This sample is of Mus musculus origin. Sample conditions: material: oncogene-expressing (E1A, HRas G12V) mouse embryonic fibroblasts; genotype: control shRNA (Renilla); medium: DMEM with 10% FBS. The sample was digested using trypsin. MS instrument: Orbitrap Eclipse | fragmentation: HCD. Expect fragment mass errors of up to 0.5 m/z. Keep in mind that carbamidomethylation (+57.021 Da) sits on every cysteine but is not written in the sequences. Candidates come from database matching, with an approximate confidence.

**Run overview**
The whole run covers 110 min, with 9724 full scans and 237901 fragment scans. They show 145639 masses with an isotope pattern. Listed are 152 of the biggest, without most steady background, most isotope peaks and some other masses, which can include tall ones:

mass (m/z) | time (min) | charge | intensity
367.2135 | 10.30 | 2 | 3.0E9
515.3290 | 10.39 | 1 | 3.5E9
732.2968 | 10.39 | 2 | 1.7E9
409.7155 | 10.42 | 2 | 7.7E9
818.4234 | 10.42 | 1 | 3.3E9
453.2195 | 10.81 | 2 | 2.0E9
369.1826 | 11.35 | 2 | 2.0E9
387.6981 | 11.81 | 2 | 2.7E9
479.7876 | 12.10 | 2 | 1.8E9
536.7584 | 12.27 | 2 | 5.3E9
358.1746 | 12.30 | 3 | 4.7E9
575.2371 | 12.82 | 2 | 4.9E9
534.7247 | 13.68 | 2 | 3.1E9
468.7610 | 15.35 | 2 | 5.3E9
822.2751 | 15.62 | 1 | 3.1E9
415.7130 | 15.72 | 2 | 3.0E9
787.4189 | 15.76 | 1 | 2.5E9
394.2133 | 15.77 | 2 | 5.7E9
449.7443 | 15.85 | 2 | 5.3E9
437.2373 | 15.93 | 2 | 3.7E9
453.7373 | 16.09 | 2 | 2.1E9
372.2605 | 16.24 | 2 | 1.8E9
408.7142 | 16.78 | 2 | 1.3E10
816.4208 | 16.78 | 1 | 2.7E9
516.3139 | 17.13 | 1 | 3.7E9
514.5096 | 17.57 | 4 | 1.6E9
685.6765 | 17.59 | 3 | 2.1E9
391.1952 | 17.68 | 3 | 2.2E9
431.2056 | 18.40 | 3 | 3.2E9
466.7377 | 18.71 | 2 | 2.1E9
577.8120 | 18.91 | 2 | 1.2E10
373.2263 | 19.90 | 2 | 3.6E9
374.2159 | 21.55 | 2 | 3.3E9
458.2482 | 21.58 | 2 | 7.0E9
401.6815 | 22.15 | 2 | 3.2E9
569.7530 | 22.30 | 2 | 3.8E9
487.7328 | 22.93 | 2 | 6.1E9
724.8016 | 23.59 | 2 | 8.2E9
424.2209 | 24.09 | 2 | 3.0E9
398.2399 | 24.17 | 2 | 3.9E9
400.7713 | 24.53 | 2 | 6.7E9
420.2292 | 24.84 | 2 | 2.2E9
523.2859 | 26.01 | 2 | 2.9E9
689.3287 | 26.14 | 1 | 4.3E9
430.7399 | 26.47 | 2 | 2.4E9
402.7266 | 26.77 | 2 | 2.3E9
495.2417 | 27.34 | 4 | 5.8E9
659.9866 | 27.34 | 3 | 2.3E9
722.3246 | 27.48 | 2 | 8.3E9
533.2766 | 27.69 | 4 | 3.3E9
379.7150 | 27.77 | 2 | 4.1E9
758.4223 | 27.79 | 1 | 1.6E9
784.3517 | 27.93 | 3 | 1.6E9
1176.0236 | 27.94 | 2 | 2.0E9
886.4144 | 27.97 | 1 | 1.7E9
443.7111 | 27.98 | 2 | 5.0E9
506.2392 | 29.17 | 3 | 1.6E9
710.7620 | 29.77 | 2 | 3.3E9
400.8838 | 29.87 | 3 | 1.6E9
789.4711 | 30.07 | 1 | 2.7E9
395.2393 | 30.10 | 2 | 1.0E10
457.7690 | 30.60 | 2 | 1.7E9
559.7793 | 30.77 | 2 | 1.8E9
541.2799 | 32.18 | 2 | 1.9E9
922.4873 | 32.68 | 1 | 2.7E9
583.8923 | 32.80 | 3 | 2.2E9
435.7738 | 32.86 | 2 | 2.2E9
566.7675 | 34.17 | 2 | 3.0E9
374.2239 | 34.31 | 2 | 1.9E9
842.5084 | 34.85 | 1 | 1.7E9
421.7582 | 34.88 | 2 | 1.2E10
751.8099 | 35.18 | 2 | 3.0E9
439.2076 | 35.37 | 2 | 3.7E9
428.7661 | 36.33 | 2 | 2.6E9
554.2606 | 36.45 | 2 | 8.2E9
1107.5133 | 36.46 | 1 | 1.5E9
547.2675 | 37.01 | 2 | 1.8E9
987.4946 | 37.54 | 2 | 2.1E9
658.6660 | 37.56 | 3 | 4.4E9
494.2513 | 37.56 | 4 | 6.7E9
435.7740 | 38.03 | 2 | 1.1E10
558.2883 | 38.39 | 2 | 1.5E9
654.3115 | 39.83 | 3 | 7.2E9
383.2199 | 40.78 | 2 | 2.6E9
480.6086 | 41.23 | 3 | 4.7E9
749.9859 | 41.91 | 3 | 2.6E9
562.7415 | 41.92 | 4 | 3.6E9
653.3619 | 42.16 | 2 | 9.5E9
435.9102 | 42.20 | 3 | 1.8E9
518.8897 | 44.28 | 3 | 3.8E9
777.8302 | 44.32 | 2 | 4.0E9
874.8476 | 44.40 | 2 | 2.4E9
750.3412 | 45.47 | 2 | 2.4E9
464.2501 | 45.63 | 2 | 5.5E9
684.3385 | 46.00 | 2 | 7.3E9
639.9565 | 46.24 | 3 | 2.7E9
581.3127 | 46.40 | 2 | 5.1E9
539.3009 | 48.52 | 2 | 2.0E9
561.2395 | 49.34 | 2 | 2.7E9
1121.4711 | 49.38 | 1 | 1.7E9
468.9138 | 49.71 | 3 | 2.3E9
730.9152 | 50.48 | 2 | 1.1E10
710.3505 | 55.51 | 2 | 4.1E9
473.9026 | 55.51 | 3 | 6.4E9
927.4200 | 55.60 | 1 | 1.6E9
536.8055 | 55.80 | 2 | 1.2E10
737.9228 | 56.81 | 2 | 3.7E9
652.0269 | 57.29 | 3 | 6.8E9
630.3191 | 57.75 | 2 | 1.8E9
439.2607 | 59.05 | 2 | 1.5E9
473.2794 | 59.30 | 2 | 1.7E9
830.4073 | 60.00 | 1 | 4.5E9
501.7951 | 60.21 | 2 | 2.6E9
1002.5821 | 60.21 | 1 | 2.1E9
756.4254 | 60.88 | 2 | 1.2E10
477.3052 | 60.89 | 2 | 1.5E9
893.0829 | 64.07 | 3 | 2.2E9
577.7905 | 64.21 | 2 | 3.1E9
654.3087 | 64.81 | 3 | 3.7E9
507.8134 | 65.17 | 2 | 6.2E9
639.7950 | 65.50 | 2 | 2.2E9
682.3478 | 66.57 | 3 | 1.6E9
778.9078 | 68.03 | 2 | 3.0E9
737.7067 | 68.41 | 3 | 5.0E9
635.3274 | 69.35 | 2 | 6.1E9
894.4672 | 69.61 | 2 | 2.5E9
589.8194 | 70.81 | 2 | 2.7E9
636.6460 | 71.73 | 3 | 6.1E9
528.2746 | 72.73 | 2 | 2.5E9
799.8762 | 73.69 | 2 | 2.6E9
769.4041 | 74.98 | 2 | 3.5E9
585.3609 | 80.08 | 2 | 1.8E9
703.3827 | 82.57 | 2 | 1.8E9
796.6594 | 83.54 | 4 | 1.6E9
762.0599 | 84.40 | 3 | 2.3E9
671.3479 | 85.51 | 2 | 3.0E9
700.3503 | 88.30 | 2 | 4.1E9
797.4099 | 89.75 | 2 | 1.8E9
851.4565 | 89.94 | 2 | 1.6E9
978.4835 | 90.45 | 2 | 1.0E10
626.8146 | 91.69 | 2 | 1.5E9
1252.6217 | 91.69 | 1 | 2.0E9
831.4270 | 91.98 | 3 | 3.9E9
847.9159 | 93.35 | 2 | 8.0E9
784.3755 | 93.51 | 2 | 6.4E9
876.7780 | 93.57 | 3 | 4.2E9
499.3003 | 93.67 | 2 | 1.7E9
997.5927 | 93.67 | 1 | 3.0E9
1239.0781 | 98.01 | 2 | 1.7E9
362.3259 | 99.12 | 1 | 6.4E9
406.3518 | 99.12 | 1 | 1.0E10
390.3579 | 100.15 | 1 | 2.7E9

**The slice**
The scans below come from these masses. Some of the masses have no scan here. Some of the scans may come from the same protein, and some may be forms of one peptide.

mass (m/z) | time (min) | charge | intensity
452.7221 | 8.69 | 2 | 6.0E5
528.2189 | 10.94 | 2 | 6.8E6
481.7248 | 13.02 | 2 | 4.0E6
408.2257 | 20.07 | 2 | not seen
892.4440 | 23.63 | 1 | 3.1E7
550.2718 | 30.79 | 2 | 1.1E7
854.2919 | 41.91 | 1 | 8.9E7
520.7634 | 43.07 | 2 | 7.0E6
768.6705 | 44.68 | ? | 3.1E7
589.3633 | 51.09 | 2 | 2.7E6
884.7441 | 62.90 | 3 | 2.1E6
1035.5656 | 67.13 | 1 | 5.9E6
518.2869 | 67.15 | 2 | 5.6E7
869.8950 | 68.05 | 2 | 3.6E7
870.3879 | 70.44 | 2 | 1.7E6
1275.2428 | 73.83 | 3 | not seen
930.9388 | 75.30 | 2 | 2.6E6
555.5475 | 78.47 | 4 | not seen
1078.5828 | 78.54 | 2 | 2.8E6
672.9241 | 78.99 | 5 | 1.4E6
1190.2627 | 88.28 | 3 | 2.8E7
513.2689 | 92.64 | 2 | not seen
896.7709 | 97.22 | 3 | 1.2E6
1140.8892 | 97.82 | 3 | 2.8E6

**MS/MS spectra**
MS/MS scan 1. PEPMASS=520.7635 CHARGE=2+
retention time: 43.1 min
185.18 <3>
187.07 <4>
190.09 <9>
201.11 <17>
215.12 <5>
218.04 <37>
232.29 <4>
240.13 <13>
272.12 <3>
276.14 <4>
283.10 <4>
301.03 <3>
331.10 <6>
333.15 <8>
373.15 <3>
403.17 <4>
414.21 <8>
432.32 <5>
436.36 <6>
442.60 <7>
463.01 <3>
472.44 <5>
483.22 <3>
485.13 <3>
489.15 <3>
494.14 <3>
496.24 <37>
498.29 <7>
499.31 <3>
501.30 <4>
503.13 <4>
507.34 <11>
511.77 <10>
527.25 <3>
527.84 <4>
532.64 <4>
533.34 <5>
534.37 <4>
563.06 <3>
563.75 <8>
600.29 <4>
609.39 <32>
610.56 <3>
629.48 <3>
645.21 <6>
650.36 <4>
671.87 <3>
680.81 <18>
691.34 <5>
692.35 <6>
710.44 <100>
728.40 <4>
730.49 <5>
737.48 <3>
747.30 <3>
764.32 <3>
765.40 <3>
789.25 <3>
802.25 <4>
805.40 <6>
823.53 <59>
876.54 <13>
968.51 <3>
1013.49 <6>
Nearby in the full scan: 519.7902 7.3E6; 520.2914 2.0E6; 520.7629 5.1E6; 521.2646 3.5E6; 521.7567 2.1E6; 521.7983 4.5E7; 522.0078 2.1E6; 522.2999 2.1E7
Fragment ions: 710.44 y6 | 823.53 y7 | 218.04 b2 | 496.24 y4 | 609.39 y5 | 201.11 b2-NH3 | 511.77 precursor-H2O(2+) | 190.09 a2 | 414.21 b4-H2O | 333.15 y3 | 805.40 y7-H2O | 331.10 b3 | 692.35 y6-H2O | 432.32 b4 | 215.12 y2-NH3 | 232.29 y2 | 527.25 b5-H2O | 610.56 y5 isotope
Potential peptides:
1. GCLTLYTGR [99%]

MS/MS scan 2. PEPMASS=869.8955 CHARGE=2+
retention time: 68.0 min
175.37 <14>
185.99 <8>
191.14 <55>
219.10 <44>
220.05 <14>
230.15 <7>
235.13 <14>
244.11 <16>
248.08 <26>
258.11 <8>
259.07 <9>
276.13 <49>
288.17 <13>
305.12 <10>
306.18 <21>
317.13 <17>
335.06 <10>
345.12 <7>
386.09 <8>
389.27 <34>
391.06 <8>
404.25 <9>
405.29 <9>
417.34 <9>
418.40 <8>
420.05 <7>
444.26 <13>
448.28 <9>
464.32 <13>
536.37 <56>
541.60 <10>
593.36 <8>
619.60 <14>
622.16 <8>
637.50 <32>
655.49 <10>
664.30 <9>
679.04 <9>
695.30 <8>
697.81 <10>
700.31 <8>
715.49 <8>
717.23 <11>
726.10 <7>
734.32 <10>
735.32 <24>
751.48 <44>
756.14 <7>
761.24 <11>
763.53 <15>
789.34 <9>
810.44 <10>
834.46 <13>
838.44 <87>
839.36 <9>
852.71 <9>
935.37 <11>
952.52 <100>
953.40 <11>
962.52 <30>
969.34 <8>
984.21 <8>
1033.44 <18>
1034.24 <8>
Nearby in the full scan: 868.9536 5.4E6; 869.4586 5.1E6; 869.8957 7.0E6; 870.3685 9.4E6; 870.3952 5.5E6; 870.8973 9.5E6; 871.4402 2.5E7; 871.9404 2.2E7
Fragment ions: 952.52 y8 | 838.44 y7 | 536.37 y4 | 191.14 a2 | 276.13 y2 | 219.10 b2 | 751.48 y6 | 389.27 y3 | 637.50 y5 or y11(2+) | 306.18 b3 | 288.17 b3-H2O | 834.46 y14(2+) | 953.40 y8 isotope | 448.28 b4-H2O | 839.36 y7 isotope | 622.16 b6-H2O | 420.05 y7(2+)
Potential peptides:
1. AFSCSSFNSNTFLTR [99%]

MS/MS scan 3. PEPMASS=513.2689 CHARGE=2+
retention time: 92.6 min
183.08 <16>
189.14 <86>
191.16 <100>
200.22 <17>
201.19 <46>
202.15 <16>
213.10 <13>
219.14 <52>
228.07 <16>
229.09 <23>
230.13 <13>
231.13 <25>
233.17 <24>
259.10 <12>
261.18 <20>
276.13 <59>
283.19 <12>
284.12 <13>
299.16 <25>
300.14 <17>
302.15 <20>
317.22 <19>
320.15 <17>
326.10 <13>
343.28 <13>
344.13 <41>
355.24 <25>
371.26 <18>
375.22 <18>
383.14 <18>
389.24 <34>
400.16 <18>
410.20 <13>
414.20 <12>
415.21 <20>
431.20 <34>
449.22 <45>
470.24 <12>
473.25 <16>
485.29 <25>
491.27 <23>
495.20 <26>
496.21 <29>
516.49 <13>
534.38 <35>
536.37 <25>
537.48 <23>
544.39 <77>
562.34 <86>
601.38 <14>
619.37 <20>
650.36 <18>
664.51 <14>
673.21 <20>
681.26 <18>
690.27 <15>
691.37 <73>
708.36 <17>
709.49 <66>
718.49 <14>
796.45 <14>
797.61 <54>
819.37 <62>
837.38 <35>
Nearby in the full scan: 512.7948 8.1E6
Fragment ions: 191.16 a2 | 189.14 y2 | 562.34 b5 | 691.37 b6-H2O | 709.49 b6 | 219.14 b2 | 201.19 b2-H2O | 449.22 b4 | 837.38 b7 | 431.20 b4-H2O | 299.16 y3-H2O | 302.15 b3-H2O | 317.22 y3 | 320.15 b3
Potential peptides:
1. AFTELFQVA [99%]

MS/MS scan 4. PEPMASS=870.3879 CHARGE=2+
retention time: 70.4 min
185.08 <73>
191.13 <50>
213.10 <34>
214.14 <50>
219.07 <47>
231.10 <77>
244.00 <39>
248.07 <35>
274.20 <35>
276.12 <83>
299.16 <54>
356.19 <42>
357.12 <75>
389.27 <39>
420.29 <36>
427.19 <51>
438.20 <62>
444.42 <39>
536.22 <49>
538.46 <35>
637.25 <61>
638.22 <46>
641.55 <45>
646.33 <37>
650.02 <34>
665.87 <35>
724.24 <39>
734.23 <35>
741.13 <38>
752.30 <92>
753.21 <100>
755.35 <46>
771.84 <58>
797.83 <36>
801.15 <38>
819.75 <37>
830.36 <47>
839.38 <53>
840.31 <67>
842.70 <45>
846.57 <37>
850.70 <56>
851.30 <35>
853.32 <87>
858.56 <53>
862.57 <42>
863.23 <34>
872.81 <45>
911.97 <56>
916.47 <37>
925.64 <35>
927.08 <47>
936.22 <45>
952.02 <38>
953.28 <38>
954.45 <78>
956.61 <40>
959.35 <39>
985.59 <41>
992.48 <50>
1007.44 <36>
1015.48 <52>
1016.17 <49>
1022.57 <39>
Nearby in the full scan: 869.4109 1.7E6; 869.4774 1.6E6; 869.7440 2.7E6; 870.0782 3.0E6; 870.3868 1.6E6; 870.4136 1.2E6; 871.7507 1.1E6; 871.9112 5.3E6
Against scan 2, the neutral mass is about 0.98 Da heavier. Shared peaks include scan 2's b2, y2, y3, y4 and y7(2+).
Fragment ions: 752.30 y6 | 276.12 y2 | 637.25 y5 | 839.38 y7 | 191.13 a2 | 536.22 y4 | 219.07 b2 | 389.27 y3 | 953.28 y8 | 420.29 y7(2+)
Potential peptides:
1. AFSCSSFNSN[Deamidated]TFLTR [95%]

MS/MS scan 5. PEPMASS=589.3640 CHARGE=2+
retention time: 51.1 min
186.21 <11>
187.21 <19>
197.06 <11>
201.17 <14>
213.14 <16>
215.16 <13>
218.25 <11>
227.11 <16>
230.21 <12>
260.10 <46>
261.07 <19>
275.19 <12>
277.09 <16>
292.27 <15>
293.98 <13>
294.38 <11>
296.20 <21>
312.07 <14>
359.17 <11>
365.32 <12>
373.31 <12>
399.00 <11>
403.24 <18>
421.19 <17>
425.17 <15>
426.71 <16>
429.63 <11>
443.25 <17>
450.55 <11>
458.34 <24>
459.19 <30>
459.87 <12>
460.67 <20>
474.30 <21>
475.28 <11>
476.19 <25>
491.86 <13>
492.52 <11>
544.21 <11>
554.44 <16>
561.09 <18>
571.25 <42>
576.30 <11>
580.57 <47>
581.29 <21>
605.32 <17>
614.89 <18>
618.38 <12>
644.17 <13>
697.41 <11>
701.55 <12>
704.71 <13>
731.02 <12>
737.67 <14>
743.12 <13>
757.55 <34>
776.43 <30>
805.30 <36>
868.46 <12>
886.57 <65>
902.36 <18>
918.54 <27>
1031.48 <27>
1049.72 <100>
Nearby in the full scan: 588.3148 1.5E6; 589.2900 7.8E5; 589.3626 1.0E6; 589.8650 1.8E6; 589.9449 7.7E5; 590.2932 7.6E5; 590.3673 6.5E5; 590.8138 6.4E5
Fragment ions: 1049.72 y9 | 886.57 y8 | 580.57 precursor-H2O(2+) | 260.10 y2 | 805.30 b7 | 757.55 y7 | 918.54 b8 | 474.30 y4 | 403.24 b3-H2O | 605.32 b5 | 421.19 b3 | 292.27 b2 | 373.31 y3 | 275.19 b2-NH3
Potential peptides:
1. KYEAIVTILK [99%]

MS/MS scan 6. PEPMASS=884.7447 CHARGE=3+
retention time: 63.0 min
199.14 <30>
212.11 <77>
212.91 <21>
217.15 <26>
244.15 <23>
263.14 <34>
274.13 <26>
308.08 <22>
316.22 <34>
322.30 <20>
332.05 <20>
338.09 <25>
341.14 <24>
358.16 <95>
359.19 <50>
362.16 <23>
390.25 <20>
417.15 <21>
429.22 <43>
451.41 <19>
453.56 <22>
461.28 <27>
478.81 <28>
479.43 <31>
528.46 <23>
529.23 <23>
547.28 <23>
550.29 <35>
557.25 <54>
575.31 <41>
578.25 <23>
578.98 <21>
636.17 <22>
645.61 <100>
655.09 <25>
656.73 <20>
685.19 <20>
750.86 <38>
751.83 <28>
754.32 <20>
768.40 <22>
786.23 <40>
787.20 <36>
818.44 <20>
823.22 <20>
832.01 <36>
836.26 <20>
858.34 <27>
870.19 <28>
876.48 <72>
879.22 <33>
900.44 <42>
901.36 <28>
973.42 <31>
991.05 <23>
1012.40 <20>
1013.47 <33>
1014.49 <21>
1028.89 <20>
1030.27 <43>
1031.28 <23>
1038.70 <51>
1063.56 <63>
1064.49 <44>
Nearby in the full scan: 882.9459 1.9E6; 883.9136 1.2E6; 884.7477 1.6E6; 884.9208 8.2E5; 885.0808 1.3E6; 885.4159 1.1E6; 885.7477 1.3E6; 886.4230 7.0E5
Fragment ions: 645.61 y11(2+) | 358.16 y3 | 1063.56 y9 | 557.25 y5 | 1064.49 y9 isotope | 429.22 y4 | 900.44 y8 | 750.86 y13(2+) | 263.14 b2 | 901.36 y8 isotope | 461.28 b4-H2O | 341.14 y3-NH3 | 578.25 b5 | 244.15 y2-NH3 | 768.40 y7-H2O | 332.05 b3-H2O
Potential peptides:
1. VYSEVPNFSEPNPEYNTQQAPNK [99%]

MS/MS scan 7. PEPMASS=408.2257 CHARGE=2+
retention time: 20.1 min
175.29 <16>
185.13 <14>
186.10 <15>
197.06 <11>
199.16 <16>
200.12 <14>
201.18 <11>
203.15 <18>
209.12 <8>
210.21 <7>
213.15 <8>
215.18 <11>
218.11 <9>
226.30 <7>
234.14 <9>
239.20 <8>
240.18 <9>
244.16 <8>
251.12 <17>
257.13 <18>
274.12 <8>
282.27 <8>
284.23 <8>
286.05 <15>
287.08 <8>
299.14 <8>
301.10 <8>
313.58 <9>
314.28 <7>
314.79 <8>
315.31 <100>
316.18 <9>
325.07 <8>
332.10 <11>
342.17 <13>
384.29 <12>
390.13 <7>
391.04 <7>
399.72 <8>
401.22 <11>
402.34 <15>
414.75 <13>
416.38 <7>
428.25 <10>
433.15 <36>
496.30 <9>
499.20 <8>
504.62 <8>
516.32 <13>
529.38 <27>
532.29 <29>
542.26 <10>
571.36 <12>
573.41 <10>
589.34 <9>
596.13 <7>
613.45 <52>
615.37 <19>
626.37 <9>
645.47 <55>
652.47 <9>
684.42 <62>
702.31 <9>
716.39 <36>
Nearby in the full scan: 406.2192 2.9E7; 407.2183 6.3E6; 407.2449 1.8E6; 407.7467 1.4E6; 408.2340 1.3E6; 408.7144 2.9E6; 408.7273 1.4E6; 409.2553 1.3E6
Fragment ions: 315.31 y3 | 684.42 y7 | 613.45 y6 | 203.15 b2 | 175.29 a2 | 185.13 b2-H2O | 428.25 y4 | 542.26 y5 | 218.11 y2 | 652.47 b7-NH3 | 274.12 b3
Potential peptides:
1. MAANIPAK [99%]

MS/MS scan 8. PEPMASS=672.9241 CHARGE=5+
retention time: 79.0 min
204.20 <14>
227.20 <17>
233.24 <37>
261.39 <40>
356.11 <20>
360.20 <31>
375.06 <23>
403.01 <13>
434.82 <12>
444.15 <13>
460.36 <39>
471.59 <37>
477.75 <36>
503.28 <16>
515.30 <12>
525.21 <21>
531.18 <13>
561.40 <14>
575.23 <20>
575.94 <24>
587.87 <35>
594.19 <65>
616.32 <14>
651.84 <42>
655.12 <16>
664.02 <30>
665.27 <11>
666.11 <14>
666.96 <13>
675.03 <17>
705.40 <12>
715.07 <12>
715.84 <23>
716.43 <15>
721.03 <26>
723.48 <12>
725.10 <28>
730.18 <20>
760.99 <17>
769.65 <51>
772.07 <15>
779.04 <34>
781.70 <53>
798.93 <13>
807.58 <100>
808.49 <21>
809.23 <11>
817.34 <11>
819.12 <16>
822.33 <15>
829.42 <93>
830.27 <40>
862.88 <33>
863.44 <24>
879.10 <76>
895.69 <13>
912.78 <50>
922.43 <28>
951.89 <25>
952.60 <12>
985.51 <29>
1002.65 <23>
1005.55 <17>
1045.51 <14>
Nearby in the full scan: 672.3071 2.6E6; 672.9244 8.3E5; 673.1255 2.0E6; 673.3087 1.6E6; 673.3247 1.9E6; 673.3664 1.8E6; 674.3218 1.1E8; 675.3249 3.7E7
Fragment ions: 781.70 b13(2+) | 769.65 y13(2+) | 912.78 b15(2+) | 460.36 y4 | 862.88 b14(2+) | 922.43 y8 | 725.10 b12(2+) | 525.21 b4 | 575.23 b9(2+) | 819.12 y14(2+) | 561.40 y5
Potential peptides:
1. RRPDHPEFNPTTLYVPEEFLNSCTPGMR [90%]

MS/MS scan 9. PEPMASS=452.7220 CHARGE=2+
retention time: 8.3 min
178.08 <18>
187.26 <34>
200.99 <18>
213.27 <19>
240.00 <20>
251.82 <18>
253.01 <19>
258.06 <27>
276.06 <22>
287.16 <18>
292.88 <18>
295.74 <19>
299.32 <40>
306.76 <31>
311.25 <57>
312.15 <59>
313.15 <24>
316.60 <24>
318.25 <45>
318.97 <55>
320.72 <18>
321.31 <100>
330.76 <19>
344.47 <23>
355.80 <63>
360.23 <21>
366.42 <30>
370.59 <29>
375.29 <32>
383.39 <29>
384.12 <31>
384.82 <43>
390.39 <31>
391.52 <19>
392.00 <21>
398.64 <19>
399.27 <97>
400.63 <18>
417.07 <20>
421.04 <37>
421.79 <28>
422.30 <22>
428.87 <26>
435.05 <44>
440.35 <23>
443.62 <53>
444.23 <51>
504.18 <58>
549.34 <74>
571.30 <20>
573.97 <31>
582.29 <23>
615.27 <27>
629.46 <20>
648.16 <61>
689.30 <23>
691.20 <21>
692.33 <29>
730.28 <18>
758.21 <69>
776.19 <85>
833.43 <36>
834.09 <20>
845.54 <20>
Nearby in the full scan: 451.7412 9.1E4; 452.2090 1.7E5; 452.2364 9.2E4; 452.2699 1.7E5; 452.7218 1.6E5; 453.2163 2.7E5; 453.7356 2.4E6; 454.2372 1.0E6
Fragment ions: 776.19 y8 | 549.34 y5 | 758.21 b9 | 648.16 y6 | 443.62 precursor-H2O(2+) | 833.43 y9 | 258.06 y2-H2O | 276.06 y2 | 360.23 y7(2+) | 417.07 y9(2+)
Potential peptides:
1. AGGAVSGEEK [99%]

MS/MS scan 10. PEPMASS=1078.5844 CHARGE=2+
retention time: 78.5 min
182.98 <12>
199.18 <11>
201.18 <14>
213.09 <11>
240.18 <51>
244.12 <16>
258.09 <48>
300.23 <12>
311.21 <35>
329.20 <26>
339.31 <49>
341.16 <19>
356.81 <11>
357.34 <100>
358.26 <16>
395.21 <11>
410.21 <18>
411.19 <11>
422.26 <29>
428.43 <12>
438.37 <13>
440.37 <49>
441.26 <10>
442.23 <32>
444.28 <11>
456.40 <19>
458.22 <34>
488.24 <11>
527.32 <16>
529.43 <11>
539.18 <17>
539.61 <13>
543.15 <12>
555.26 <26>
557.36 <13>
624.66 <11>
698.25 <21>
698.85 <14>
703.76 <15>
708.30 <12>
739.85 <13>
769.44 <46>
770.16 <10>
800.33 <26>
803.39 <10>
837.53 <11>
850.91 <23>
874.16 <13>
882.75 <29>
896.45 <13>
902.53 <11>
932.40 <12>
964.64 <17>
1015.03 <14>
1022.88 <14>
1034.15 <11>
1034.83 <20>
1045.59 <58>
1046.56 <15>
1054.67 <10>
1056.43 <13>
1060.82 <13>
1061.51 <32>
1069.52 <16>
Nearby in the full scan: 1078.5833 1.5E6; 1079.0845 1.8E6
Fragment ions: 357.34 y3 or b4 | 1045.59 y10 | 240.18 b3-H2O | 339.31 y3-H2O or b4-H2O | 258.09 b3 | 769.44 y8 or b8 | 882.75 y9 | 329.20 a4 | 456.40 y4 or b5 | 1069.52 precursor-H2O(2+) | 1046.56 y10 isotope | 438.37 b5-H2O or y4-H2O | 557.36 b6 | 428.43 a5 | 529.43 a6
Potential peptides:
1. VGTVVTPDNDIYIAGGQVPLK [90%]

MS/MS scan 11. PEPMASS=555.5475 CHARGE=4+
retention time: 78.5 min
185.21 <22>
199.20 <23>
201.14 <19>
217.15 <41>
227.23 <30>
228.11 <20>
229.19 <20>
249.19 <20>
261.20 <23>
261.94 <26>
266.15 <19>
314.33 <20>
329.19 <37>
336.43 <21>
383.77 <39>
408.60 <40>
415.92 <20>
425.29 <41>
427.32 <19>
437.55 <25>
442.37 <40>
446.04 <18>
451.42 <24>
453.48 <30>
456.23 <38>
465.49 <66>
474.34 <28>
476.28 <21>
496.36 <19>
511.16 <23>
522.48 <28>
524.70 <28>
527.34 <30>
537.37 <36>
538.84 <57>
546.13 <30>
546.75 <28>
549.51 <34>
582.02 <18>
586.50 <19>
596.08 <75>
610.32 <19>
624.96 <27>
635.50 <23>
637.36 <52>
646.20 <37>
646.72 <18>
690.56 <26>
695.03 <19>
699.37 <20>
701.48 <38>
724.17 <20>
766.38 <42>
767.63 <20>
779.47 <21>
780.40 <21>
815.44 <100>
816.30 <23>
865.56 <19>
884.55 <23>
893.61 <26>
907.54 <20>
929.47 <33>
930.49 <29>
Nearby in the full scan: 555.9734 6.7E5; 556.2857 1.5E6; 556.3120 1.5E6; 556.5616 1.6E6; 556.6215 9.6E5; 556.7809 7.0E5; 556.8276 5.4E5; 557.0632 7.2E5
Fragment ions: 815.44 y7 | 596.08 b9(2+) | 465.49 b7(2+) | 538.84 b8(2+) | 766.38 b6 | 383.77 b6(2+) | 701.48 y6 | 646.20 y11(2+) or b10(2+) | 929.47 b7 | 474.34 y4 | 261.94 b4(2+) | 635.50 b5 | 816.30 y7 isotope
Potential peptides:
1. RLHDLMYFNTLNNIDVIK [99%]

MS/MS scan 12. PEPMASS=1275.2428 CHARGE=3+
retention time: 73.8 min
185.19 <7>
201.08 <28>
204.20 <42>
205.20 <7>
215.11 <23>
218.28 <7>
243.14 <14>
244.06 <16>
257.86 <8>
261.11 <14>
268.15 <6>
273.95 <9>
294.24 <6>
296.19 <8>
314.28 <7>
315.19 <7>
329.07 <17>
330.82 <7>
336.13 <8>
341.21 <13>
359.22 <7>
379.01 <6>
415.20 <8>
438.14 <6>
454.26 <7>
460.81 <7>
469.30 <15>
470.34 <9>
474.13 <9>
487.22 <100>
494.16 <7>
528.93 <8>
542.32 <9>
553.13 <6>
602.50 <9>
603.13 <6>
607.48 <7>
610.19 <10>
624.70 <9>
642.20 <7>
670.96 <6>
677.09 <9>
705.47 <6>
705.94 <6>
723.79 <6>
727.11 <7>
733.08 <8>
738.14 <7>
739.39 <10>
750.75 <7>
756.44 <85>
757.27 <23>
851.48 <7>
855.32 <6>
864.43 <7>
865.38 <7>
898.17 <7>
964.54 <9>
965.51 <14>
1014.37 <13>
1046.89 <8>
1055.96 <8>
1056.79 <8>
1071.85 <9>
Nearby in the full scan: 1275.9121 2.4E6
Fragment ions: 487.22 y4 | 756.44 y7 | 215.11 a2 | 244.06 y2-NH3 or y4(2+) | 469.30 y4-H2O | 243.14 b2 | 261.11 y2 | 739.39 b7-H2O or y7-NH3 | 1055.96 y19(2+) | 296.19 b3-H2O | 415.20 a4 | 314.28 b3 | 855.32 y8
Potential peptides:
1. EIAEQADEDNIVDAAENNSGEQRPMEIVPGDPENK [90%]

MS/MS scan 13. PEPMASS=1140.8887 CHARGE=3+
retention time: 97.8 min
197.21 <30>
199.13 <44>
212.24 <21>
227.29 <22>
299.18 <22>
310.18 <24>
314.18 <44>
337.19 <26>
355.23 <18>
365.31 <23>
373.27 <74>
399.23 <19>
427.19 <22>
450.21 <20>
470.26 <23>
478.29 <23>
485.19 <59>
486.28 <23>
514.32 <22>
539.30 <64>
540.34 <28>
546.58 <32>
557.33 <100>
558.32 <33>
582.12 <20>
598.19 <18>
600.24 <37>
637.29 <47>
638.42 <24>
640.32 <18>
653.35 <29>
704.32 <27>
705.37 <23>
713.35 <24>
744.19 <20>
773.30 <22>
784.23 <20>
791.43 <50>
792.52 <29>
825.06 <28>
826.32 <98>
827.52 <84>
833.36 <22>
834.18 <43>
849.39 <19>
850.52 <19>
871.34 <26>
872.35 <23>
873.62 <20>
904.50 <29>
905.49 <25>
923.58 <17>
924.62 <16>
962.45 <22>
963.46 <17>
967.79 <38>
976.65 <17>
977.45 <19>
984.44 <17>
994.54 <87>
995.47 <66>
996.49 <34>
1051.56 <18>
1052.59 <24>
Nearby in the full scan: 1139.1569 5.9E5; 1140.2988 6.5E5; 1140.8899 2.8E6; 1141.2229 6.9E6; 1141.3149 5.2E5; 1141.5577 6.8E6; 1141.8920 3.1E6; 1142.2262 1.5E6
Fragment ions: 826.32 b8 | 994.54 b10 | 373.27 y3 | 995.47 b10 isotope | 539.30 y5-H3PO4 | 637.29 y5 | 199.13 a2 | 314.18 a3 | 871.34 y7 | 638.42 y5 isotope | 227.29 b2 | 784.23 y6 | 873.62 y15(2+) | 355.23 y3-H2O | 640.32 b6 | 1051.56 b21(2+) | 984.44 y8 | 923.58 b9 or y17-H3PO4(2+)
Potential peptides:
1. ILDPNSGEPAPVLSSPTPTDLSTFLSFPS[Phospho]PEK [30%]
2. ILDPNSGEPAPVLSS[Phospho]PTPTDLSTFLSFPSPEK [15%]
3. ILDPNSGEPAPVLSSPTPTDLS[Phospho]TFLSFPSPEK [15%]
4. ILDPNSGEPAPVLSSPTPTDLST[Phospho]FLSFPSPEK [10%]

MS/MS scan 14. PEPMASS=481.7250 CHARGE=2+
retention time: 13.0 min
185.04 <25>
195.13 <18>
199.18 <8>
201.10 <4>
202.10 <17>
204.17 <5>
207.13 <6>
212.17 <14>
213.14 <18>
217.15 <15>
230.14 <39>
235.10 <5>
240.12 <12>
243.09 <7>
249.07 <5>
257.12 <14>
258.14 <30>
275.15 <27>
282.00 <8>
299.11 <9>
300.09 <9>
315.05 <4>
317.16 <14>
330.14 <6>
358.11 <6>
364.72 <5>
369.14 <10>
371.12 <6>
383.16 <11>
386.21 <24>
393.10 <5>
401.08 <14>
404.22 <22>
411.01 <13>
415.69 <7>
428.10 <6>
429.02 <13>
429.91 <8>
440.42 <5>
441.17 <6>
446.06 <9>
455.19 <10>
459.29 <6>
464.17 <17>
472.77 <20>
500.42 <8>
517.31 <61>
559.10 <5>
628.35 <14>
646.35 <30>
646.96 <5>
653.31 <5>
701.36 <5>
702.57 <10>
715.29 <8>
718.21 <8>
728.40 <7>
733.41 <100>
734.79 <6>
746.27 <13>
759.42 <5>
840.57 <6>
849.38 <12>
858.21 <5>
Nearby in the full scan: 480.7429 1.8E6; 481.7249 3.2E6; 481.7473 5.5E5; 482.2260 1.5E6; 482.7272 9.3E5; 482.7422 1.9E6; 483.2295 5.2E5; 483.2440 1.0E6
Fragment ions: 733.41 y6 | 517.31 y4 | 230.14 b2 | 258.14 y2-NH3 | 646.35 y5 | 275.15 y2 | 386.21 y3-H2O | 404.22 y3 | 472.77 precursor-H2O(2+) | 213.14 b2-NH3 | 202.10 a2 | 212.17 b2-H2O | 628.35 y5-H2O | 317.16 b3 | 257.12 y2-H2O | 299.11 b3-H2O | 446.06 b4 | 715.29 y6-H2O | 428.10 b4-H2O | 559.10 b5
Potential peptides:
1. DNSELEQK [99%]

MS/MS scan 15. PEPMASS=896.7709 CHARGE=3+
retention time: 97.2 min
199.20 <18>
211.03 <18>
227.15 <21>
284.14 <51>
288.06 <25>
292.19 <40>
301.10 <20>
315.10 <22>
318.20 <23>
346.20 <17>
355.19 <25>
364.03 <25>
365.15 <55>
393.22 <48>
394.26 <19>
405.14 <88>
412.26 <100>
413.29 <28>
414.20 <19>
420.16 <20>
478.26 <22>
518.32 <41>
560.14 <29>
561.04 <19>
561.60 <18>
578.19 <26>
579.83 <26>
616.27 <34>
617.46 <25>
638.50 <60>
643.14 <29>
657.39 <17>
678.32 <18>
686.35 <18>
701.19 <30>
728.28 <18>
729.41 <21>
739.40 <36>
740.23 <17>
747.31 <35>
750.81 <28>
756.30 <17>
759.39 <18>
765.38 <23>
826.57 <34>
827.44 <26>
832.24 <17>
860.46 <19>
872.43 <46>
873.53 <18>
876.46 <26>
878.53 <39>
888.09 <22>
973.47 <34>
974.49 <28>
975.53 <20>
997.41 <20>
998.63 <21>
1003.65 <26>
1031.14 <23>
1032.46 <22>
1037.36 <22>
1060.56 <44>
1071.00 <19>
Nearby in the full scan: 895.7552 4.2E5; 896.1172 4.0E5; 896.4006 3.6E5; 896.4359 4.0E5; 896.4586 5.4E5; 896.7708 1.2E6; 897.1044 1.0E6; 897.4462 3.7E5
Fragment ions: 412.26 y4 | 405.14 b3 | 638.50 y6 | 872.43 b7 | 1060.56 y10 | 518.32 b4 | 292.19 b2 | 739.40 y7 | 826.57 y8 | 973.47 y9 | 413.29 y4 isotope | 1037.36 y19(2+) | 315.10 y3 | 873.53 b7 isotope | 740.23 y7 isotope
Potential peptides:
1. CMLLPWAPADMLDLSFSTPEPPAK at M+1 [99%]

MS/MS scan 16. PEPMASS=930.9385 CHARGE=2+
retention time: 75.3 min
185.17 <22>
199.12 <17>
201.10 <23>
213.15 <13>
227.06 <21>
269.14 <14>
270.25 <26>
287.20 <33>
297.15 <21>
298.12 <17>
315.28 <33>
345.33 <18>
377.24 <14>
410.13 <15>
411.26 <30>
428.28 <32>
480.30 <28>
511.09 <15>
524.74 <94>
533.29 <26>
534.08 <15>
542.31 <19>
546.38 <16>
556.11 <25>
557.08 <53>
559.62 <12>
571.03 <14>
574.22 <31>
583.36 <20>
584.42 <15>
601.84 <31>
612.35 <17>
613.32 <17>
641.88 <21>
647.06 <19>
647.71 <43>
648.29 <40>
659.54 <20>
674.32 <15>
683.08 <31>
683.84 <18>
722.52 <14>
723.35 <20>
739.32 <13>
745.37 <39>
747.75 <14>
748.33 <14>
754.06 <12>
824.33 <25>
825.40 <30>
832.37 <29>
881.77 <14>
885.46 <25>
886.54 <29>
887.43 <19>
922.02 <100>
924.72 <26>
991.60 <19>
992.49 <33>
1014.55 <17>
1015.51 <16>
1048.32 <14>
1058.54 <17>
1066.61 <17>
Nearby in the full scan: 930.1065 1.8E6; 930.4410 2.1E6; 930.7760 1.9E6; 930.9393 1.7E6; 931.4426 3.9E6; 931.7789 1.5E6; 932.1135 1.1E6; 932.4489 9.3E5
Fragment ions: 922.02 precursor-H2O(2+) | 648.29 y6 | 745.37 y7 | 287.20 a2 | 992.49 y9 | 315.28 b2 | 428.28 b3 | 601.84 y11(2+) | 411.26 b3-NH3 | 832.37 y8 | 297.15 b2-H2O | 377.24 y3 | 739.32 b6-NH3
Potential peptides:
1. QWLCAPLCSPSAISDR [99%]

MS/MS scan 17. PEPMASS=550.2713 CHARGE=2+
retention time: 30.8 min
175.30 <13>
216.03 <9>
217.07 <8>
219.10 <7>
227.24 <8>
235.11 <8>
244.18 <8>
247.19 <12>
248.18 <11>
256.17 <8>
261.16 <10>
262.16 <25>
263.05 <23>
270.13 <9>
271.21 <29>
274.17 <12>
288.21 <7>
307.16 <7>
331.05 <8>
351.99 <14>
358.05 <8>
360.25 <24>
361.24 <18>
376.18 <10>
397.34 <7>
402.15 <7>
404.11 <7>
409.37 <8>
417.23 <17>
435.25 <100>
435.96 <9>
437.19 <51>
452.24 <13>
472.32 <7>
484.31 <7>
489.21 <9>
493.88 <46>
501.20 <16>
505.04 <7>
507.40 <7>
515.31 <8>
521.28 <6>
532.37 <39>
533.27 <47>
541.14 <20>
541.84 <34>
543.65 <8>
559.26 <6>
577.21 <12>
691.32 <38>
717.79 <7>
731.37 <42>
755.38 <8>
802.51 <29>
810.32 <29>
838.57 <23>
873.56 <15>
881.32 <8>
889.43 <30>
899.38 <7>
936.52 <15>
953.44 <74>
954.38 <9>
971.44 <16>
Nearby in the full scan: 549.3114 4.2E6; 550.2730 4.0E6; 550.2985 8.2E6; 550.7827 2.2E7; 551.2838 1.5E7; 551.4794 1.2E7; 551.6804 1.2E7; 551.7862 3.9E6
Fragment ions: 953.44 b7 | 691.32 b5 | 262.16 y2 | 541.14 precursor-H2O(2+) | 417.23 b3 | 577.21 b4 | 954.38 b7 isotope | 270.13 b2 | 244.18 y2-H2O | 409.37 y3 | 472.32 y7(2+) | 559.26 b4-H2O
Potential peptides:
1. RLFCNFDK [99%]

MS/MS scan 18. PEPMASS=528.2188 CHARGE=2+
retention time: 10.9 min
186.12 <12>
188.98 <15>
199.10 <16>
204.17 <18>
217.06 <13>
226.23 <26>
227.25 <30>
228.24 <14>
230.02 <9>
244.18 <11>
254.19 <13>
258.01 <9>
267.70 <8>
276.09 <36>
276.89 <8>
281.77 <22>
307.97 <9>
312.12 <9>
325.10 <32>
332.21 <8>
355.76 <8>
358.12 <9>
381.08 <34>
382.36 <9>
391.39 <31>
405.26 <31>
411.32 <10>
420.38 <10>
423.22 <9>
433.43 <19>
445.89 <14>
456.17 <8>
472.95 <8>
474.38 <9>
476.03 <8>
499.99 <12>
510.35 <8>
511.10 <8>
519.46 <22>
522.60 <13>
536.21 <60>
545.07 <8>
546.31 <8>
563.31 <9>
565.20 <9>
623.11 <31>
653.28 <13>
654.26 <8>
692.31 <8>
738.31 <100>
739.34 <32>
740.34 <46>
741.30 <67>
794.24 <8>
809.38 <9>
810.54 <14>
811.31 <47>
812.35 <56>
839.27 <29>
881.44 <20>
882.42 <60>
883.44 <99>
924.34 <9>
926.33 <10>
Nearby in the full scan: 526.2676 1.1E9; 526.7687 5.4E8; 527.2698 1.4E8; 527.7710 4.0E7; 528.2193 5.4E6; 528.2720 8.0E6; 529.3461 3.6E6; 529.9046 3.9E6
Fragment ions: 738.31 y6 | 536.21 y4 | 276.09 y2 | 739.34 y6 isotope | 623.11 y5 | 405.26 y3 | 839.27 y7 | 519.46 precursor-H2O(2+) | 881.44 b8 | 199.10 b2-H2O | 188.98 a2 | 217.06 b2 | 926.33 y8 | 420.38 y7(2+) | 312.12 y5(2+)
Potential peptides:
1. ESTN[Deamidated]SMETR [99%]

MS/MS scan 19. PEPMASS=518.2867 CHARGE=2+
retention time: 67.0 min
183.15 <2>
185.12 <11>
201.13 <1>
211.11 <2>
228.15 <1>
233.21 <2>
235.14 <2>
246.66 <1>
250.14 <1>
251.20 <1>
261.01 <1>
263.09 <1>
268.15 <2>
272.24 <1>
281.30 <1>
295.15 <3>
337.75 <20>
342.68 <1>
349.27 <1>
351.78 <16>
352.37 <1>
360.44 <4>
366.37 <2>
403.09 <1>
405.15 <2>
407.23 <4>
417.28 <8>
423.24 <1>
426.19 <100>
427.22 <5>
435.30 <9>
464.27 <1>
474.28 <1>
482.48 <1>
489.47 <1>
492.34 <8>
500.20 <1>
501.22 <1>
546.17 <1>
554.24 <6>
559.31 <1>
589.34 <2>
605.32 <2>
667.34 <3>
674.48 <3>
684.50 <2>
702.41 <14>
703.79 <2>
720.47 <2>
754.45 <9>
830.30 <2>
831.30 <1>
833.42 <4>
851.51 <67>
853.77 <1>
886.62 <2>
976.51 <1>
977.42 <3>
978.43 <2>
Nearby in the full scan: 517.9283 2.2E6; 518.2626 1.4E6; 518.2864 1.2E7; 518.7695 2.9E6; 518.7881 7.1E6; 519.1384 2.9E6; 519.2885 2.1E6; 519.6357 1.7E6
Fragment ions: 426.19 y8(2+) | 851.51 y8 | 185.12 b2 | 754.45 y7 | 417.28 y4 | 554.24 y5 | 360.44 y3 | 833.42 y8-H2O | 667.34 y6
Potential peptides:
1. AIPSLHGPLM [99%]

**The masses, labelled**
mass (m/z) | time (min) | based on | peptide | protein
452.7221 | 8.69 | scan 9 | AGGAVSGEEK | Apeh
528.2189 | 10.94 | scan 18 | ESTN[Deamidated]SMETR | Vbp1
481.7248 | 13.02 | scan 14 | DNSELEQK | Rad50
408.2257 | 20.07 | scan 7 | MAANIPAK | Kbtbd2
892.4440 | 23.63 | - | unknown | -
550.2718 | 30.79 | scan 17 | RLFCNFDK | Msh6
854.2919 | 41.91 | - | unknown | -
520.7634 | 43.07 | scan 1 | GCLTLYTGR | Nabp2 (or a close relative)
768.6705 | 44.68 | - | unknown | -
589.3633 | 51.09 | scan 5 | KYEAIVTILK | Trmt6
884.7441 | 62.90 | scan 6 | VYSEVPNFSEPNPEYNTQQAPNK | Nabp2
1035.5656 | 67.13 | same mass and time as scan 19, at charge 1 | AIPSLHGPLM | Rangap1
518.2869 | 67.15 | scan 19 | AIPSLHGPLM | Rangap1
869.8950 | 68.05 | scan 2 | AFSCSSFNSNTFLTR | Rangap1
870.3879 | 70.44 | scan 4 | AFSCSSFNSN[Deamidated]TFLTR | Rangap1
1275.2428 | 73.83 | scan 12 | EIAEQADEDNIVDAAENNSGEQRPMEIVPGDPENK | Trmt6
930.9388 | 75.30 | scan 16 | QWLCAPLCSPSAISDR | Msh6
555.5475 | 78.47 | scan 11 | RLHDLMYFNTLNNIDVIK | Pla2g4a
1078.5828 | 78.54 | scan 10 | VGTVVTPDNDIYIAGGQVPLK | Kbtbd2
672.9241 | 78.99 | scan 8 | RRPDHPEFNPTTLYVPEEFLNSCTPGMR | Msh6
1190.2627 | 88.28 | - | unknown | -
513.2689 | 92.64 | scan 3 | AFTELFQVA | Ttll12
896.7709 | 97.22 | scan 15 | CMLLPWAPADMLDLSFSTPEPPAK at M+1 | Ttll12
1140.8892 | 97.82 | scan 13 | ILDPNSGEPAPVLSSPTPTDLSTFLSFPS[Phospho]PEK (only a guess) | Rangap1, if the peptide is right

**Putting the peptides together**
- Scans 1 and 6: 2 peptides of SOSS complex subunit B1 (Nabp2, Q8R2Y9). These scans cover residues 80-88 and 101-123 of its 212 residues. 1 of the peptides could also come from a close relative.
- Scans 2, 4 and 19: 2 peptides of Ran GTPase-activating protein 1 (Rangap1, P46061). These scans cover residues 503-517 and 533-542 of its 589 residues. Scan 13 may belong here too.
- Scans 3 and 15: 2 peptides of Tubulin--tyrosine ligase-like protein 12 (Ttll12, Q3UDE2). These scans cover residues 249-272 and 549-557 of its 639 residues.
- Scans 5 and 12: 2 peptides of tRNA (adenine(58)-N(1))-methyltransferase non-catalytic subunit TRM6 (Trmt6, Q8CE96). These scans cover residues 154-163 and 297-331 of its 497 residues.
- Scans 7 and 10: 2 peptides of Kelch repeat and BTB domain-containing protein 2 (Kbtbd2, G3X9X1). These scans cover residues 308-328 and 511-518 of its 623 residues.
- Scans 8, 16 and 17: 3 peptides of DNA mismatch repair protein Msh6 (Msh6, P54276). These scans cover residues 383-410, 773-788 and 1032-1039 of its 1358 residues.